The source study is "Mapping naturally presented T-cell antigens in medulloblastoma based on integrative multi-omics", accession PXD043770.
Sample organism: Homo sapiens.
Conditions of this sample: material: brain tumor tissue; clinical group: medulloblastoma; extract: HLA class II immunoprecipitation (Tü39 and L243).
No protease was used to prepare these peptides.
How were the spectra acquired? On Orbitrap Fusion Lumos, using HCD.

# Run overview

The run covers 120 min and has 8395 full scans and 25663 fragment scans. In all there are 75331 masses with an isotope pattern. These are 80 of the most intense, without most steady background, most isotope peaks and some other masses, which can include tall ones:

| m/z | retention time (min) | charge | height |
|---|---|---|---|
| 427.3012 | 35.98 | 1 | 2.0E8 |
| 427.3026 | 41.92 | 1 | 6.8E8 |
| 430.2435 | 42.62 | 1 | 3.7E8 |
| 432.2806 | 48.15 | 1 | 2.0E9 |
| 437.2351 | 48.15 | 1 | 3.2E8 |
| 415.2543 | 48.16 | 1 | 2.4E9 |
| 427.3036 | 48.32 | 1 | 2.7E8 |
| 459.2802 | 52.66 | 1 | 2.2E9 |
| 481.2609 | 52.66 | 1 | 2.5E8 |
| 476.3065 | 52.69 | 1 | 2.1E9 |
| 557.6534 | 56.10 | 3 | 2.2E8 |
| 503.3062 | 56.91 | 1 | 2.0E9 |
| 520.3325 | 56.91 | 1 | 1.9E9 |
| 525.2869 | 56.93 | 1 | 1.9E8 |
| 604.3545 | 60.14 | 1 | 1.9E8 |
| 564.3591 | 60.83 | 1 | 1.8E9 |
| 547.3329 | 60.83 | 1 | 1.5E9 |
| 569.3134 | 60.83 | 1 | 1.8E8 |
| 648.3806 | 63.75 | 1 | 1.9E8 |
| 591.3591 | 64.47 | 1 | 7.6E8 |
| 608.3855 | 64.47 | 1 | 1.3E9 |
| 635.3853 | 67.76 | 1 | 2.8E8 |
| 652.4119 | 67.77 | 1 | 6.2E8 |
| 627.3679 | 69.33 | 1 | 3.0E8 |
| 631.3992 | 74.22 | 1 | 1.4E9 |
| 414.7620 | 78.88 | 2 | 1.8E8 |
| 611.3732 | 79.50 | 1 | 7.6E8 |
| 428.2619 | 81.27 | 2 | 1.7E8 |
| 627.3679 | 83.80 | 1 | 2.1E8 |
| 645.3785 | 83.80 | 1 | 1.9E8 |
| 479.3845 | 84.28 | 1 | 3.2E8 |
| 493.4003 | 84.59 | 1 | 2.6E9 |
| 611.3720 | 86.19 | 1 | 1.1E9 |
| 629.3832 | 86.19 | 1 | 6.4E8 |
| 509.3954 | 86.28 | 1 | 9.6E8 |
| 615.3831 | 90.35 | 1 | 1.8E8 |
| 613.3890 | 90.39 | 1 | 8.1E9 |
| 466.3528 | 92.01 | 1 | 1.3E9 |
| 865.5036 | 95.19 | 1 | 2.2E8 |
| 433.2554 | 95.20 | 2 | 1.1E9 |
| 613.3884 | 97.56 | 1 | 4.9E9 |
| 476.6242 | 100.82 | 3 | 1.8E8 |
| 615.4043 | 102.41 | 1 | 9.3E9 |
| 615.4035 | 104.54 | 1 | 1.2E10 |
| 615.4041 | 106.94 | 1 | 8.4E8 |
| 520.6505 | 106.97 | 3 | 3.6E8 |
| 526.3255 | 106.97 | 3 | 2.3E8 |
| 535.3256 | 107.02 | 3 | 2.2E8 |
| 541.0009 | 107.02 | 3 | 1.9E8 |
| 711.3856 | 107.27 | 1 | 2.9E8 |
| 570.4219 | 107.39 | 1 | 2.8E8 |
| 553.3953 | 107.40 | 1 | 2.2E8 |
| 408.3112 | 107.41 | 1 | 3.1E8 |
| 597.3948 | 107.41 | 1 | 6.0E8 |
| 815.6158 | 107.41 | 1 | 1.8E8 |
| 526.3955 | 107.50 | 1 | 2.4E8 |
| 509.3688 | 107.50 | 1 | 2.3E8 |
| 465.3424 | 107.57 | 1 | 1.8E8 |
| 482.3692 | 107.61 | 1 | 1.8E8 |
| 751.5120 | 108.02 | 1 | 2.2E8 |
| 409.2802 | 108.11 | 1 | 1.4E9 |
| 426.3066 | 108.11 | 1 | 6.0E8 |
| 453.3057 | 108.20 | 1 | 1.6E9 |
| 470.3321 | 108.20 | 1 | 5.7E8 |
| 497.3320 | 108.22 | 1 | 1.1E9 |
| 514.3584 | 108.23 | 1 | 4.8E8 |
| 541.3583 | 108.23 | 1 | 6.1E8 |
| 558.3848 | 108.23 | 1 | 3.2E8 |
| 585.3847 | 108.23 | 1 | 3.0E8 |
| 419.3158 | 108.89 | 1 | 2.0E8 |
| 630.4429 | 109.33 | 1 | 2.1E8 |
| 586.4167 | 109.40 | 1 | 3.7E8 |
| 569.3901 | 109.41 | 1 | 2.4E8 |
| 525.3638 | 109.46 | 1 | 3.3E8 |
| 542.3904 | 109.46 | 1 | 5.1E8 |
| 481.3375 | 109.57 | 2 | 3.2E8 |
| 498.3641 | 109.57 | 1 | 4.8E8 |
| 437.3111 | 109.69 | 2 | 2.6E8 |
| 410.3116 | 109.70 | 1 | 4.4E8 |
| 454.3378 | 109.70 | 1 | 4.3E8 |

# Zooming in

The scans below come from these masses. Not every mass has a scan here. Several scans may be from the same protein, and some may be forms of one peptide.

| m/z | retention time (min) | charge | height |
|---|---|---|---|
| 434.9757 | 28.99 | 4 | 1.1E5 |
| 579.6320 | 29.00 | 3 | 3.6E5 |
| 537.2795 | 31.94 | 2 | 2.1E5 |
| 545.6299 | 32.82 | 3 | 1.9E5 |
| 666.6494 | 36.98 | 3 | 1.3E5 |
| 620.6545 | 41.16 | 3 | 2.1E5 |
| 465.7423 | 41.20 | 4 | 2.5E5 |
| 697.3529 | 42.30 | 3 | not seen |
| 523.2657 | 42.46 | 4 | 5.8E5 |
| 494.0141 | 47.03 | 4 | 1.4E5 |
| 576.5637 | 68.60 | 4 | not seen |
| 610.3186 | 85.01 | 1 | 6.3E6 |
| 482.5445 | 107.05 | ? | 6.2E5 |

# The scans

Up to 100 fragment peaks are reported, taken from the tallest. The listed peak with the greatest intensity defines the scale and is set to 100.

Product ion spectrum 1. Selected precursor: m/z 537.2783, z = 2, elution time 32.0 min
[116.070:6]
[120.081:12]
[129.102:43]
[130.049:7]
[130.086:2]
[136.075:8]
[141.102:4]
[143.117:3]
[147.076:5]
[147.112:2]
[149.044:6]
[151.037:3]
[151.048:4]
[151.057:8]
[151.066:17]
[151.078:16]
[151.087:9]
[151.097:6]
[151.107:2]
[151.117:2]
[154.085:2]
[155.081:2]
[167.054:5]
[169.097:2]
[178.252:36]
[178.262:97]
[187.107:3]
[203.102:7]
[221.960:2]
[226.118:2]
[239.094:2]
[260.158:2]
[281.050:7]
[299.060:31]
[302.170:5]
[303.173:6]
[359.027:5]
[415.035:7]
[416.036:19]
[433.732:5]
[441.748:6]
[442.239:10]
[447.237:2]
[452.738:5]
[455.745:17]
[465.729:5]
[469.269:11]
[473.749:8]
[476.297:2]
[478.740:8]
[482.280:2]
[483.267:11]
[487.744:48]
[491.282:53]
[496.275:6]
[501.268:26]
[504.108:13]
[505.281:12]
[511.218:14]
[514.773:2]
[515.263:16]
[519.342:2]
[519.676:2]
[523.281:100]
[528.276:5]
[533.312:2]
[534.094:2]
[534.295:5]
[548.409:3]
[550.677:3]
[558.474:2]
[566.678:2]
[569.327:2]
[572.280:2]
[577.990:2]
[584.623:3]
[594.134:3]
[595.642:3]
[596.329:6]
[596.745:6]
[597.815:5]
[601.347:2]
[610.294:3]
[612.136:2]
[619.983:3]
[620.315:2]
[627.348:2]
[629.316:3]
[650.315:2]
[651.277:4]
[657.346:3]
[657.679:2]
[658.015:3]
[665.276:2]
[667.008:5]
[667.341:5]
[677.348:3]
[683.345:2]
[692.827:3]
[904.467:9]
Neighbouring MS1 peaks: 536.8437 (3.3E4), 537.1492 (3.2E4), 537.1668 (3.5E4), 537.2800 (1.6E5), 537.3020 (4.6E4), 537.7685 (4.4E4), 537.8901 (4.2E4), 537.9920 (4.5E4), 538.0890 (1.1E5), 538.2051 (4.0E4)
Sequence: no peptide assigned

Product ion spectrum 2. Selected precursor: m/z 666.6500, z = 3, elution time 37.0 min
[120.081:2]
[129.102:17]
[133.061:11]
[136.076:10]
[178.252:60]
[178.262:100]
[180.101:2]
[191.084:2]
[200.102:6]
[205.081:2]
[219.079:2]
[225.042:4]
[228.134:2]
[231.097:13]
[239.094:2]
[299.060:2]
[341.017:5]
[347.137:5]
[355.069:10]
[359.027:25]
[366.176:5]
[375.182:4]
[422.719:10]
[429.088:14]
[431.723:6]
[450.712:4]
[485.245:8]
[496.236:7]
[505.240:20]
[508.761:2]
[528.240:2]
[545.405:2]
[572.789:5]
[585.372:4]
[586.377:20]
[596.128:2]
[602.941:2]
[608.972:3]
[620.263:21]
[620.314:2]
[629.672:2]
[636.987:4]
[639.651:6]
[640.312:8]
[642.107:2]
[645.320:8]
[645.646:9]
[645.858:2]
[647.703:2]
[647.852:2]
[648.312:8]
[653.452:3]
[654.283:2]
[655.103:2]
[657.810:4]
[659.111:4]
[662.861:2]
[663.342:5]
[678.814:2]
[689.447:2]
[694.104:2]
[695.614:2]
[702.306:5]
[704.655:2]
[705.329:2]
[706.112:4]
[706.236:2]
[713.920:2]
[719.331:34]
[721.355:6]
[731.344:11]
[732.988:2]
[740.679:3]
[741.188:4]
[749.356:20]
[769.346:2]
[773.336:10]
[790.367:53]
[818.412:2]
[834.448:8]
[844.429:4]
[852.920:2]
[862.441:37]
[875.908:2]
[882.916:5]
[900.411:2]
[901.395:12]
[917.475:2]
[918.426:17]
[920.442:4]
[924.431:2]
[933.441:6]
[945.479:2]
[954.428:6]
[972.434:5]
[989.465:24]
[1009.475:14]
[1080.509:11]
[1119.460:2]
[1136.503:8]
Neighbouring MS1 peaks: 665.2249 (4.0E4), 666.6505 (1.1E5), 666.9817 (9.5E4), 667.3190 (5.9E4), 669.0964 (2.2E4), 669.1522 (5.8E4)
Sequence: ERAQYTLM[+15.9949]AQAVDRDTN
Estimated confidence: 0.99
Protein: Cadherin-11 (CDH11, P55287)
Peak annotations:
- 790.37: y7
- 862.44: b7
- 719.33: y6
- 989.47: y9
- 620.26: y5
- 505.24: y4
- 749.36: b6
- 918.43: y8
- 1009.48: b8
- 901.40: y8-NH3
- 133.06: y1
- 1080.51: b9
- 731.34: b6-H2O
- 773.34: y7-NH3
- 422.72: b7-H2O++
- 136.08: Y immonium
- 1136.50: y10
- 640.31: b11++
- 645.32: prec-CH4SO+++
- 485.25: b4
- 648.31: b5
- 834.45: a7
- 496.24: b8-H2O++
- 200.10: int(AQ)
- 933.44: b16++
- 431.72: b7++
- 366.18: b6-H2O++
- 702.31: y6-NH3
- 972.43: y9-NH3
- 347.14: int(M[+15.9949]AQ)
- 882.92: b15++
- 375.18: b6++
- 450.71: y8-H2O++
- 844.43: b7-H2O
- 620.31: a5
- 945.48: b8-CH4SO
- 900.41: y8-H2O
- 219.08: int(M[+15.9949]A)
- 191.08: int(M[+15.9949]A-CO)
- 924.43: b16-H2O++

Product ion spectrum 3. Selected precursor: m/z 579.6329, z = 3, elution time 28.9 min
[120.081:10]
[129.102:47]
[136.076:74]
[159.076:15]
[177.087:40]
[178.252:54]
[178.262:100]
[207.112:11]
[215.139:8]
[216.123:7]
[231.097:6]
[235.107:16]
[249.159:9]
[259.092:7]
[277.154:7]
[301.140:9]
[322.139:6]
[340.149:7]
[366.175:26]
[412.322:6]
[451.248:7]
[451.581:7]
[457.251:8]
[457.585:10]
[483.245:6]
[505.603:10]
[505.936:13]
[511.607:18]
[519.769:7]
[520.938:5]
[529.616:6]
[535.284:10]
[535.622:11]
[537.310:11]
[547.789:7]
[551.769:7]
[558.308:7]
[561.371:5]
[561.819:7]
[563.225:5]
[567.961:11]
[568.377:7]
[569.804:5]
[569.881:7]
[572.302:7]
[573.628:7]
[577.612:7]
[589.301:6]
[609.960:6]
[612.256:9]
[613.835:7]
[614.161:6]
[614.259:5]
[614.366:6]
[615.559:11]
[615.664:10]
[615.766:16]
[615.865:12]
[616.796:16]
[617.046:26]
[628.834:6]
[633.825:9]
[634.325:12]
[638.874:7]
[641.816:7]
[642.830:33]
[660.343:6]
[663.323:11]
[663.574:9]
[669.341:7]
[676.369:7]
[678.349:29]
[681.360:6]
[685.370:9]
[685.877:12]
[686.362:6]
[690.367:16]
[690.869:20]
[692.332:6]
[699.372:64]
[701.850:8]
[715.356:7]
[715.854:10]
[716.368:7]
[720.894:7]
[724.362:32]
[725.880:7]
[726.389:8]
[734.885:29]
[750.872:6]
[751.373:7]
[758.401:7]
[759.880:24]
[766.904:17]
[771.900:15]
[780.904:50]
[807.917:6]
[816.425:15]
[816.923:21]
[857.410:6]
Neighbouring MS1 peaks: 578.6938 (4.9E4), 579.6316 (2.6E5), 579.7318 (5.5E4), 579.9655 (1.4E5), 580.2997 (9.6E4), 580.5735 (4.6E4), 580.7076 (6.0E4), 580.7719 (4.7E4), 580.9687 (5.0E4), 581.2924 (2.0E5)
Sequence: EEAKRAGDKAVEIYAS
Estimated confidence: 0.90
Protein: Laminin subunit gamma-1 (LAMC1, P11047)
Peak annotations:
- 136.08: Y immonium
- 699.37: b13++
- 780.90: b14++
- 177.09: y2
- 642.83: b12++
- 816.92: b15++ isotope
- 690.87: b13-H2O++ isotope
- 690.37: b13-H2O++
- 816.43: b15++
- 771.90: b14-H2O++
- 159.08: y2-H2O
- 634.33: b12-H2O++ isotope
- 633.83: b12-H2O++
- 573.63: prec-H2O+++
- 340.15: y3
- 519.77: b10-H2O++
- 259.09: b2
- 857.41: b8
- 807.92: b15-NH3++
- 322.14: y3-H2O
- 231.10: a2

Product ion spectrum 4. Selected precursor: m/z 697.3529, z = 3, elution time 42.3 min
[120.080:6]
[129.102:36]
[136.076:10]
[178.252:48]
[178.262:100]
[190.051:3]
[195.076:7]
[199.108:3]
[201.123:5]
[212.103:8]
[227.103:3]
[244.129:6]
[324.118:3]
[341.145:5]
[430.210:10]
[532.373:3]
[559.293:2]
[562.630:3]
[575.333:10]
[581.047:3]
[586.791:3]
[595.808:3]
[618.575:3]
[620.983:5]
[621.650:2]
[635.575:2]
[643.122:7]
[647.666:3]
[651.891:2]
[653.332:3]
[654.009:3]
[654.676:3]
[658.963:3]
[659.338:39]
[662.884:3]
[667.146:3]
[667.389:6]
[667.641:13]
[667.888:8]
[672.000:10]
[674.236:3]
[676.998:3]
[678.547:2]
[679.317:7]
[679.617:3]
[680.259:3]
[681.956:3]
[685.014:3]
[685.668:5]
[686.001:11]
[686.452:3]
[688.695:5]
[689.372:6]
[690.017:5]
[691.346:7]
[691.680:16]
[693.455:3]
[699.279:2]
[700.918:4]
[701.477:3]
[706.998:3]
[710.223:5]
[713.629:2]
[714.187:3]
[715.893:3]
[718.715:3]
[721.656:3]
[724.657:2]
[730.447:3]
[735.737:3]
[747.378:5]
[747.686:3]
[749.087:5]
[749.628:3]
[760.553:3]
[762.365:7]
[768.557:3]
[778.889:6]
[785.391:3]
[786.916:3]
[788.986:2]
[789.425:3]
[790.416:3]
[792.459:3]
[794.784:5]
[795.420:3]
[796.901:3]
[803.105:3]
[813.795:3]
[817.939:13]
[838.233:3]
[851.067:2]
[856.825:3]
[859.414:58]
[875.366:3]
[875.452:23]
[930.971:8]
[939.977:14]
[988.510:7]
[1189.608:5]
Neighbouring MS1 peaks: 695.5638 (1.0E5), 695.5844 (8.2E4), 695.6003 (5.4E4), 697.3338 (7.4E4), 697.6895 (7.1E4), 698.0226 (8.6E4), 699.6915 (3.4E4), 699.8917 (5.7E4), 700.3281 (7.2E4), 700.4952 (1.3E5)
Sequence: NPEDGFIKTTKPLDREET
Estimated confidence: 0.99
Protein: Cadherin-11 (CDH11, P55287)
Peak annotations:
- 859.41: y7
- 659.34: y17+++
- 875.45: y15++
- 691.68: prec-NH3+++
- 939.98: y16++
- 817.94: y14++
- 430.21: y7++
- 930.97: y16-H2O++
- 212.10: b2
- 762.37: y6
- 691.35: prec-H2O+++
- 195.08: b2-NH3
- 120.08: F immonium
- 1189.61: y10
- 341.15: b3
- 715.89: y12++
- 789.43: y13++
- 586.79: y10-NH3++
- 324.12: b3-NH3

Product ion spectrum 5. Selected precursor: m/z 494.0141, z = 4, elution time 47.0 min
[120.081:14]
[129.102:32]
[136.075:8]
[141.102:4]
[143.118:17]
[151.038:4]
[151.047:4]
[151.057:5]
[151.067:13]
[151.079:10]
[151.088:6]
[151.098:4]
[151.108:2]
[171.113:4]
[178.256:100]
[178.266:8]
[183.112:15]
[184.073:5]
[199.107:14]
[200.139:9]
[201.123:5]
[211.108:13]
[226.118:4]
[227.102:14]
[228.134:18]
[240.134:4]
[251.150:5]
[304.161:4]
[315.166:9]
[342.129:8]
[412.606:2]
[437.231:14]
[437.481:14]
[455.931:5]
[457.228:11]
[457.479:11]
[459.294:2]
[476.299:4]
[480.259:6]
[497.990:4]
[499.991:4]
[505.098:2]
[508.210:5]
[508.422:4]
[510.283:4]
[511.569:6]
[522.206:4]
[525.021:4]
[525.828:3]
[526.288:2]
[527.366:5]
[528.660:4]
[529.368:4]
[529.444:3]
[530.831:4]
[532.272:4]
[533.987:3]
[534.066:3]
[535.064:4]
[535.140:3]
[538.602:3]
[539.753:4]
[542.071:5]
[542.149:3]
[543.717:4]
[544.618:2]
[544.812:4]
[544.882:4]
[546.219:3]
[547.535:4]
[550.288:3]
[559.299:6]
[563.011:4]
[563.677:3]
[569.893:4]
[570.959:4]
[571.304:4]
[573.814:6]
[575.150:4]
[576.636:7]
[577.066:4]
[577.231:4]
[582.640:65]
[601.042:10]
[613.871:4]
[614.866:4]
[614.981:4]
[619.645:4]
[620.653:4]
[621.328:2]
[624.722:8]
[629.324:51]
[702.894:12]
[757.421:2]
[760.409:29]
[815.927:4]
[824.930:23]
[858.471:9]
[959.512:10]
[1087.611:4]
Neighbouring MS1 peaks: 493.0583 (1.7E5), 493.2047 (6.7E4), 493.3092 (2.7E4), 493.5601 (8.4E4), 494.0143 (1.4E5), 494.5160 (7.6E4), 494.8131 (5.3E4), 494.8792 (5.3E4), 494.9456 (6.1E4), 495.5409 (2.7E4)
Sequence: INPEDGFIKTTKPLDRE
Estimated confidence: 0.99
Protein: Cadherin-11 (CDH11, P55287)
Peak annotations:
- 582.64: y15+++
- 629.32: y5
- 760.41: y13++
- 824.93: y14++
- 228.13: b2
- 120.08: F immonium
- 437.48: y15++++ isotope
- 437.23: y15++++
- 211.11: b2-NH3
- 702.89: y12++
- 959.51: y8
- 200.14: a2
- 315.17: y5++
- 858.47: y7
- 342.13: int(PED)
- 480.26: y8++
- 815.93: y14-H2O++
- 620.65: y16+++
- 304.16: y2
- 532.27: y4
- 1087.61: y9
- 546.22: int(PEDGF)
- 550.29: y14+++
- 757.42: y6
- 459.29: int(KTTK)

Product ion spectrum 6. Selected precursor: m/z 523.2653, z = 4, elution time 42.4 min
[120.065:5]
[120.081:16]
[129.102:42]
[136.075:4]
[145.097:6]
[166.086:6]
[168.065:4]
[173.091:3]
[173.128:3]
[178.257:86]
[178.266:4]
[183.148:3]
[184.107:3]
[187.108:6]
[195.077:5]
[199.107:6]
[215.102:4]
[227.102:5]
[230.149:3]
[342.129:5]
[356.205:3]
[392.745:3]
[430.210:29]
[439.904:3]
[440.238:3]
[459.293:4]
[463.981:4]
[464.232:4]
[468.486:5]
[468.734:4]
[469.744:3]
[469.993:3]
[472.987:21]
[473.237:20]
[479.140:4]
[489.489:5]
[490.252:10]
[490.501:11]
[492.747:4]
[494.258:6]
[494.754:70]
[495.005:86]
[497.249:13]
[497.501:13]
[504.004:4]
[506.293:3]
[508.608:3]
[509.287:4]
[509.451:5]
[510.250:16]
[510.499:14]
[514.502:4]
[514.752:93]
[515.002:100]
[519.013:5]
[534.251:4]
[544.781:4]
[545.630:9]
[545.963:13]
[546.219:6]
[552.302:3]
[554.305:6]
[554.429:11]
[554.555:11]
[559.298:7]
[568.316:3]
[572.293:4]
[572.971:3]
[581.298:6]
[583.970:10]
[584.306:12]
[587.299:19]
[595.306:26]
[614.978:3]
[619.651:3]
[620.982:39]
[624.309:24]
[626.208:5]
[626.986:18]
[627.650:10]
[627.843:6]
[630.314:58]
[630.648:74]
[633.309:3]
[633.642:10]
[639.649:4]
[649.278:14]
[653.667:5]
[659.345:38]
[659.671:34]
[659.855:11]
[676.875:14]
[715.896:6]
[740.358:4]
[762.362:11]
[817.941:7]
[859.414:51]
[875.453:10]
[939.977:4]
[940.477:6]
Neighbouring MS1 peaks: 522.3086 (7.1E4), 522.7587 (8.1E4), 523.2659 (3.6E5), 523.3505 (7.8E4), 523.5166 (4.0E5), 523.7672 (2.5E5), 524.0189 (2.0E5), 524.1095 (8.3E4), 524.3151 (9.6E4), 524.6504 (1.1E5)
The same neutral mass as scan 4, in a different charge state and at about the same time. Recurring here: scan 4's y6, y7, y7++, y12++, y14++, y15++ and y16++.
Sequence: NPEDGFIKTTKPLDREET
Estimated confidence: 0.99
Protein: Cadherin-11 (CDH11, P55287)
Peak annotations:
- 495.01: y17++++ isotope
- 494.75: y17++++
- 859.41: y7
- 430.21: y7++
- 595.31: y10++
- 626.99: y16+++
- 120.08: F immonium
- 649.28: y5
- 545.96: y14+++ isotope
- 584.31: y15+++ isotope
- 762.36: y6
- 583.97: y15+++
- 875.45: y15++
- 545.63: y14+++
- 817.94: y14++
- 940.48: y16++ isotope
- 715.90: y12++
- 494.26: y8++
- 546.22: int(PEDGF)
- 120.07: y1
- 519.01: prec-NH3++++
- 195.08: b2-NH3
- 342.13: int(PED)
- 459.29: int(KTTK)
- 534.25: y4
- 544.78: y9++
- 939.98: y16++
- 740.36: int(PLDREE)
- 492.75: b9-H2O++
- 440.24: y11+++ isotope
- 184.11: a2
- 439.90: y11+++

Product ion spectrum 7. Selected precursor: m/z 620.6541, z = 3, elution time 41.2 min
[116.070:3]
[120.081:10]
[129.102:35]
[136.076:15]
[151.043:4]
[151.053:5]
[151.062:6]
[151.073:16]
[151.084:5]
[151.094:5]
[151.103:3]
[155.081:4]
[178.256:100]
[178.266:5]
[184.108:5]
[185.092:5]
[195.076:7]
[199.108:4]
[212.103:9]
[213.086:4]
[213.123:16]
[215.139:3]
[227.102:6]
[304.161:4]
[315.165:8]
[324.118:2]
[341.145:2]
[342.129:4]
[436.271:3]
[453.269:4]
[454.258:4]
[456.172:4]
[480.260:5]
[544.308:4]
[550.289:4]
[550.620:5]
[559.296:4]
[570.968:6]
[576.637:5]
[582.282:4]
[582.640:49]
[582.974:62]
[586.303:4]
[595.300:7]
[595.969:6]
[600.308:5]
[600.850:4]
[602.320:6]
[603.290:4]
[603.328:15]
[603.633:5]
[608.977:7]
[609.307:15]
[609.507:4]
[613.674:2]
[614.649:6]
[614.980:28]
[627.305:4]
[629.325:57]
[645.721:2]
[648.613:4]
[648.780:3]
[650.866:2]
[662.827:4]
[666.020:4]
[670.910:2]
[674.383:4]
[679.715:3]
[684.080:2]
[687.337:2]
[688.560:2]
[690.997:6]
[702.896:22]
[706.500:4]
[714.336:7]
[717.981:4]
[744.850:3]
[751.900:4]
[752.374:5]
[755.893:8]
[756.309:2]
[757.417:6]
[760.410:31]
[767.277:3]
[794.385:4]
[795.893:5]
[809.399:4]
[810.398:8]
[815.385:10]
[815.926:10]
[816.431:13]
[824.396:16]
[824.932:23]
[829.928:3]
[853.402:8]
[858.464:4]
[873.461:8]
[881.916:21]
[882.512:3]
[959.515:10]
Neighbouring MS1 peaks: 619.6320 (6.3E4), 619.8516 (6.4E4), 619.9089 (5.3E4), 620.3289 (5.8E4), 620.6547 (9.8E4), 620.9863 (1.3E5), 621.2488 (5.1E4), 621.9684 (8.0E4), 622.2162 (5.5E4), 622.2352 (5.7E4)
Compared with scan 5, the neutral mass is about 113.09 Da lighter. The peaks in common include scan 5's y7, y8, y8++, y12++, y13++, y14++, y14+++ and y15+++.
Sequence: NPEDGFIKTTKPLDRE
Estimated confidence: 0.99
Protein: Cadherin-11 (CDH11, P55287)
Peak annotations:
- 582.97: y15+++ isotope
- 629.33: y5
- 582.64: y15+++
- 760.41: y13++
- 614.98: prec-NH3+++
- 824.93: y14++
- 702.90: y12++
- 816.43: y14-H2O++ isotope
- 120.08: F immonium
- 959.52: y8
- 815.93: y14-H2O++
- 212.10: b2
- 873.46: y15++
- 315.17: y5++
- 195.08: b2-NH3
- 614.65: prec-H2O+++
- 757.42: y6
- 184.11: a2
- 480.26: y8++
- 550.62: y14+++ isotope
- 544.31: y9++
- 304.16: y2
- 858.46: y7
- 342.13: int(PED)
- 600.85: y10++
- 550.29: y14+++
- 674.38: y11++
- 751.90: y13-NH3++
- 456.17: b4
- 324.12: b3-NH3
- 756.31: b7-NH3
- 341.15: b3

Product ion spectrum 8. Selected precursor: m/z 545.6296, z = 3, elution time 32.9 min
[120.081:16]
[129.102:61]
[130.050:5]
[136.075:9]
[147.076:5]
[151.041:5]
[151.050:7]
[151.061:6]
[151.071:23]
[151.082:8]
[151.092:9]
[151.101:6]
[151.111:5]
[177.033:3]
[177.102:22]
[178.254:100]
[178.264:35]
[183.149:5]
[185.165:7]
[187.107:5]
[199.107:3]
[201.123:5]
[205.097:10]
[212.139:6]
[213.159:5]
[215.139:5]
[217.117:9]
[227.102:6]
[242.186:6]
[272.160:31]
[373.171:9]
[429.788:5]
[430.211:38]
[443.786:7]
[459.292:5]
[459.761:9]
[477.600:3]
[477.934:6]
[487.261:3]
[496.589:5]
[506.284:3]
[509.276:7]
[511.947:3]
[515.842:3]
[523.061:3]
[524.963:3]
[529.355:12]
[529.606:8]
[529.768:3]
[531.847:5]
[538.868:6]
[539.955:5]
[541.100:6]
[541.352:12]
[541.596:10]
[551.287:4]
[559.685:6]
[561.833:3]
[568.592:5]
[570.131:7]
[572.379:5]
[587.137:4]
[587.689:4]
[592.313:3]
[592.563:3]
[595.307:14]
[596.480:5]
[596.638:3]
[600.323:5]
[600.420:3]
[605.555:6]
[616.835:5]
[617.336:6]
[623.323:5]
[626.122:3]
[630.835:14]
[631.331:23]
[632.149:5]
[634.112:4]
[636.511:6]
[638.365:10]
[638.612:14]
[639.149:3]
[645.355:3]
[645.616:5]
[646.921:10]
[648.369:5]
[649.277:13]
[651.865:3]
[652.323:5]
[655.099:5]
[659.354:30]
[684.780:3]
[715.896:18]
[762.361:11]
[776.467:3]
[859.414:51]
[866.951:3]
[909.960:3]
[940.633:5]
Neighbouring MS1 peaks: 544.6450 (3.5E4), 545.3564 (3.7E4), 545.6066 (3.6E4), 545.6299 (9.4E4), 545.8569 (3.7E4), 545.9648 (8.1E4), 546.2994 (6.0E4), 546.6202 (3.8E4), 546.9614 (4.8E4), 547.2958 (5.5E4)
Relative to scan 6, the neutral mass is about 455.17 Da lighter. Shared peaks include that scan's y5, y6, y7, y7++, y10++ and y12++.
Sequence: GFIKTTKPLDREET
Estimated confidence: 0.99
Protein: Cadherin-11 (CDH11, P55287)
Peak annotations:
- 859.41: y7
- 430.21: y7++
- 659.35: y11++
- 177.10: a2
- 715.90: y12++
- 120.08: F immonium
- 595.31: y10++
- 649.28: y5
- 762.36: y6
- 205.10: b2
- 373.17: y6-NH3++
- 648.37: b6
- 539.96: prec-NH3+++
- 459.29: int(KTTK)
- 776.47: b7
- 477.60: y12+++

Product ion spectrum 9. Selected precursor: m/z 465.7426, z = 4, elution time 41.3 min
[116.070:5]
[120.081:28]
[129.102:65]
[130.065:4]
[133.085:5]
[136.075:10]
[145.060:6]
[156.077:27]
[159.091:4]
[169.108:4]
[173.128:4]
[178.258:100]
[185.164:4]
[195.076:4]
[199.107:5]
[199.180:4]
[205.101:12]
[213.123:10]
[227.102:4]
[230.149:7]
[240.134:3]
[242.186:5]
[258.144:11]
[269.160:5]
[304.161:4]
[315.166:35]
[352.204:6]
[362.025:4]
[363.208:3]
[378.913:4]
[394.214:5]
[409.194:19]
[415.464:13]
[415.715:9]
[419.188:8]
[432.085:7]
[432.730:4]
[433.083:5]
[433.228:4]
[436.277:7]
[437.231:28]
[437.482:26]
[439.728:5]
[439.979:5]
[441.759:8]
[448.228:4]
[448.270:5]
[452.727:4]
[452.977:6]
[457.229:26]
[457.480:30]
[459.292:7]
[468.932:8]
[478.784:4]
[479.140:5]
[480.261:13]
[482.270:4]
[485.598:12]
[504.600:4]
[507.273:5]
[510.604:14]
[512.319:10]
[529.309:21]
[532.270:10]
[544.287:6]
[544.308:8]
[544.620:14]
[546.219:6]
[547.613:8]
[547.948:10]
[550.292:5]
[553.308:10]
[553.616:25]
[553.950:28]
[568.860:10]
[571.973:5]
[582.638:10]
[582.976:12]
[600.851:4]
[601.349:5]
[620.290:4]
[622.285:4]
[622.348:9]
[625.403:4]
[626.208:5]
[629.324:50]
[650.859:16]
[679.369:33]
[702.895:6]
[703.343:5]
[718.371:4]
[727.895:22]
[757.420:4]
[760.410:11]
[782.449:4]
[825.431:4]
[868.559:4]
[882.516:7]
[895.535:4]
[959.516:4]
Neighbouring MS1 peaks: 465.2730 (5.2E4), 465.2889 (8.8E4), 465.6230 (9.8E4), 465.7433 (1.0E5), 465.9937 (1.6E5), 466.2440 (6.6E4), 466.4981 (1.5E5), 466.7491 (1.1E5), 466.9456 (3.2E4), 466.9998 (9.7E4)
Same neutral mass as scan 7, in a different charge state and at about the same time. The peaks in common include that scan's y8, y8++, y9++, y10++, y12++, y13++, y14+++ and y15+++.
Sequence: NPEDGFIKTTKPLDRE
Estimated confidence: 0.99
Protein: Cadherin-11 (CDH11, P55287)
Peak annotations:
- 629.32: y5
- 315.17: y5++
- 120.08: F immonium
- 437.23: y15++++
- 437.48: y15++++ isotope
- 480.26: y8++
- 582.98: y15+++ isotope
- 760.41: y13++
- 582.64: y15+++
- 532.27: y4
- 468.93: y12+++
- 419.19: y3
- 544.31: y9++
- 702.90: y12++
- 550.29: y14+++
- 601.35: y10++ isotope
- 507.27: y13+++
- 757.42: y6
- 304.16: y2
- 959.52: y8
- 600.85: y10++
- 195.08: b2-NH3
- 363.21: y9+++

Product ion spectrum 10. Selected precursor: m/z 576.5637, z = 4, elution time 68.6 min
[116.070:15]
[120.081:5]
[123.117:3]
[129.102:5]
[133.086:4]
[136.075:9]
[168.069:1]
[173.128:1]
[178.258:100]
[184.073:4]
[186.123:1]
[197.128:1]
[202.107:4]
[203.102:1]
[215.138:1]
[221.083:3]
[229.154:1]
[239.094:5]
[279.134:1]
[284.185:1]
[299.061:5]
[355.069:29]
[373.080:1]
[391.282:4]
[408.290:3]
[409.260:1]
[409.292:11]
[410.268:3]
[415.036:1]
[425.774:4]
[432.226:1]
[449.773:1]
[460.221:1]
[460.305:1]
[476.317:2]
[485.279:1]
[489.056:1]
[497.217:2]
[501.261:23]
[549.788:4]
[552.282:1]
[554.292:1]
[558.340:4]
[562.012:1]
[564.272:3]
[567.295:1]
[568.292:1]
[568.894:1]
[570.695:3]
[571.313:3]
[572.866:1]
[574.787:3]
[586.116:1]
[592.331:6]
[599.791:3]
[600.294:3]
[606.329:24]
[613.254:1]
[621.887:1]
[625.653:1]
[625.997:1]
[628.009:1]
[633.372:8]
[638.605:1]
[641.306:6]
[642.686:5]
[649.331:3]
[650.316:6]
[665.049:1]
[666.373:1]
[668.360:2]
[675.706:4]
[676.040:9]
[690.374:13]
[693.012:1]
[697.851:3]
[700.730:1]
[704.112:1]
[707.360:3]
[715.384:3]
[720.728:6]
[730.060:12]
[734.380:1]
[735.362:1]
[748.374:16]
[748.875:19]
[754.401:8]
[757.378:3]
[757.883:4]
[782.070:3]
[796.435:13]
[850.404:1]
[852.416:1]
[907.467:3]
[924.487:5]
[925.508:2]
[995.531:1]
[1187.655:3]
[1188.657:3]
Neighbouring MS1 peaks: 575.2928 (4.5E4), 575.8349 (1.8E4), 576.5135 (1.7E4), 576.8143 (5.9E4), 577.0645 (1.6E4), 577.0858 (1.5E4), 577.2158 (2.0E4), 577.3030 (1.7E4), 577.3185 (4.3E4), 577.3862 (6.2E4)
Sequence: TPDIRRFDPIPAQYVRVYP
Estimated confidence: 0.99
Protein: Neuropilin-2 (NRP2, O60462)
Peak annotations:
- 606.33: b10++
- 501.26: b8++
- 116.07: y1
- 690.37: b12++
- 796.44: y6
- 730.06: b18+++
- 136.08: Y immonium
- 676.04: b17+++ isotope
- 754.40: b13++
- 633.37: y5
- 642.69: b16+++
- 924.49: y7
- 120.08: F immonium
- 549.79: b9++
- 675.71: b17+++
- 907.47: y7-NH3
- 715.38: int(PAQYVR)
- 460.22: int(PAQY)
- 995.53: y8
- 279.13: y2

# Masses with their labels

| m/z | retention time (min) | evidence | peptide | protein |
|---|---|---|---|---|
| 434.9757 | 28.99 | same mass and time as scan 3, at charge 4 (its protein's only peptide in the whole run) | EEAKRAGDKAVEIYAS | LAMC1 (rests on one peptide) |
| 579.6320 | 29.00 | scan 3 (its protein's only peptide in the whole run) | EEAKRAGDKAVEIYAS | LAMC1 (rests on one peptide) |
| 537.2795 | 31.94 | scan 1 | unknown | - |
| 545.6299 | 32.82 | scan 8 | GFIKTTKPLDREET | CDH11 |
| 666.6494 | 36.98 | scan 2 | ERAQYTLM[+15.9949]AQAVDRDTN | CDH11 |
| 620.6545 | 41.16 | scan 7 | NPEDGFIKTTKPLDRE | CDH11 |
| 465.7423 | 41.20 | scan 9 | NPEDGFIKTTKPLDRE | CDH11 |
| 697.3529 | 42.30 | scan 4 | NPEDGFIKTTKPLDREET | CDH11 |
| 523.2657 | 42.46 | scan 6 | NPEDGFIKTTKPLDREET | CDH11 |
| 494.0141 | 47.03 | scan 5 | INPEDGFIKTTKPLDRE | CDH11 |
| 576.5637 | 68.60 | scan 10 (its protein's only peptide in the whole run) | TPDIRRFDPIPAQYVRVYP | NRP2 (rests on one peptide) |
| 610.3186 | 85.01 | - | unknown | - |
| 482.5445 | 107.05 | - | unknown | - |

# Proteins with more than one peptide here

- Scans 2, 4, 5, 6, 7, 8 and 9: 5 peptides of Cadherin-11 (CDH11, P55287). These scans cover residues 120-136 and 433-451 of its 796 residues.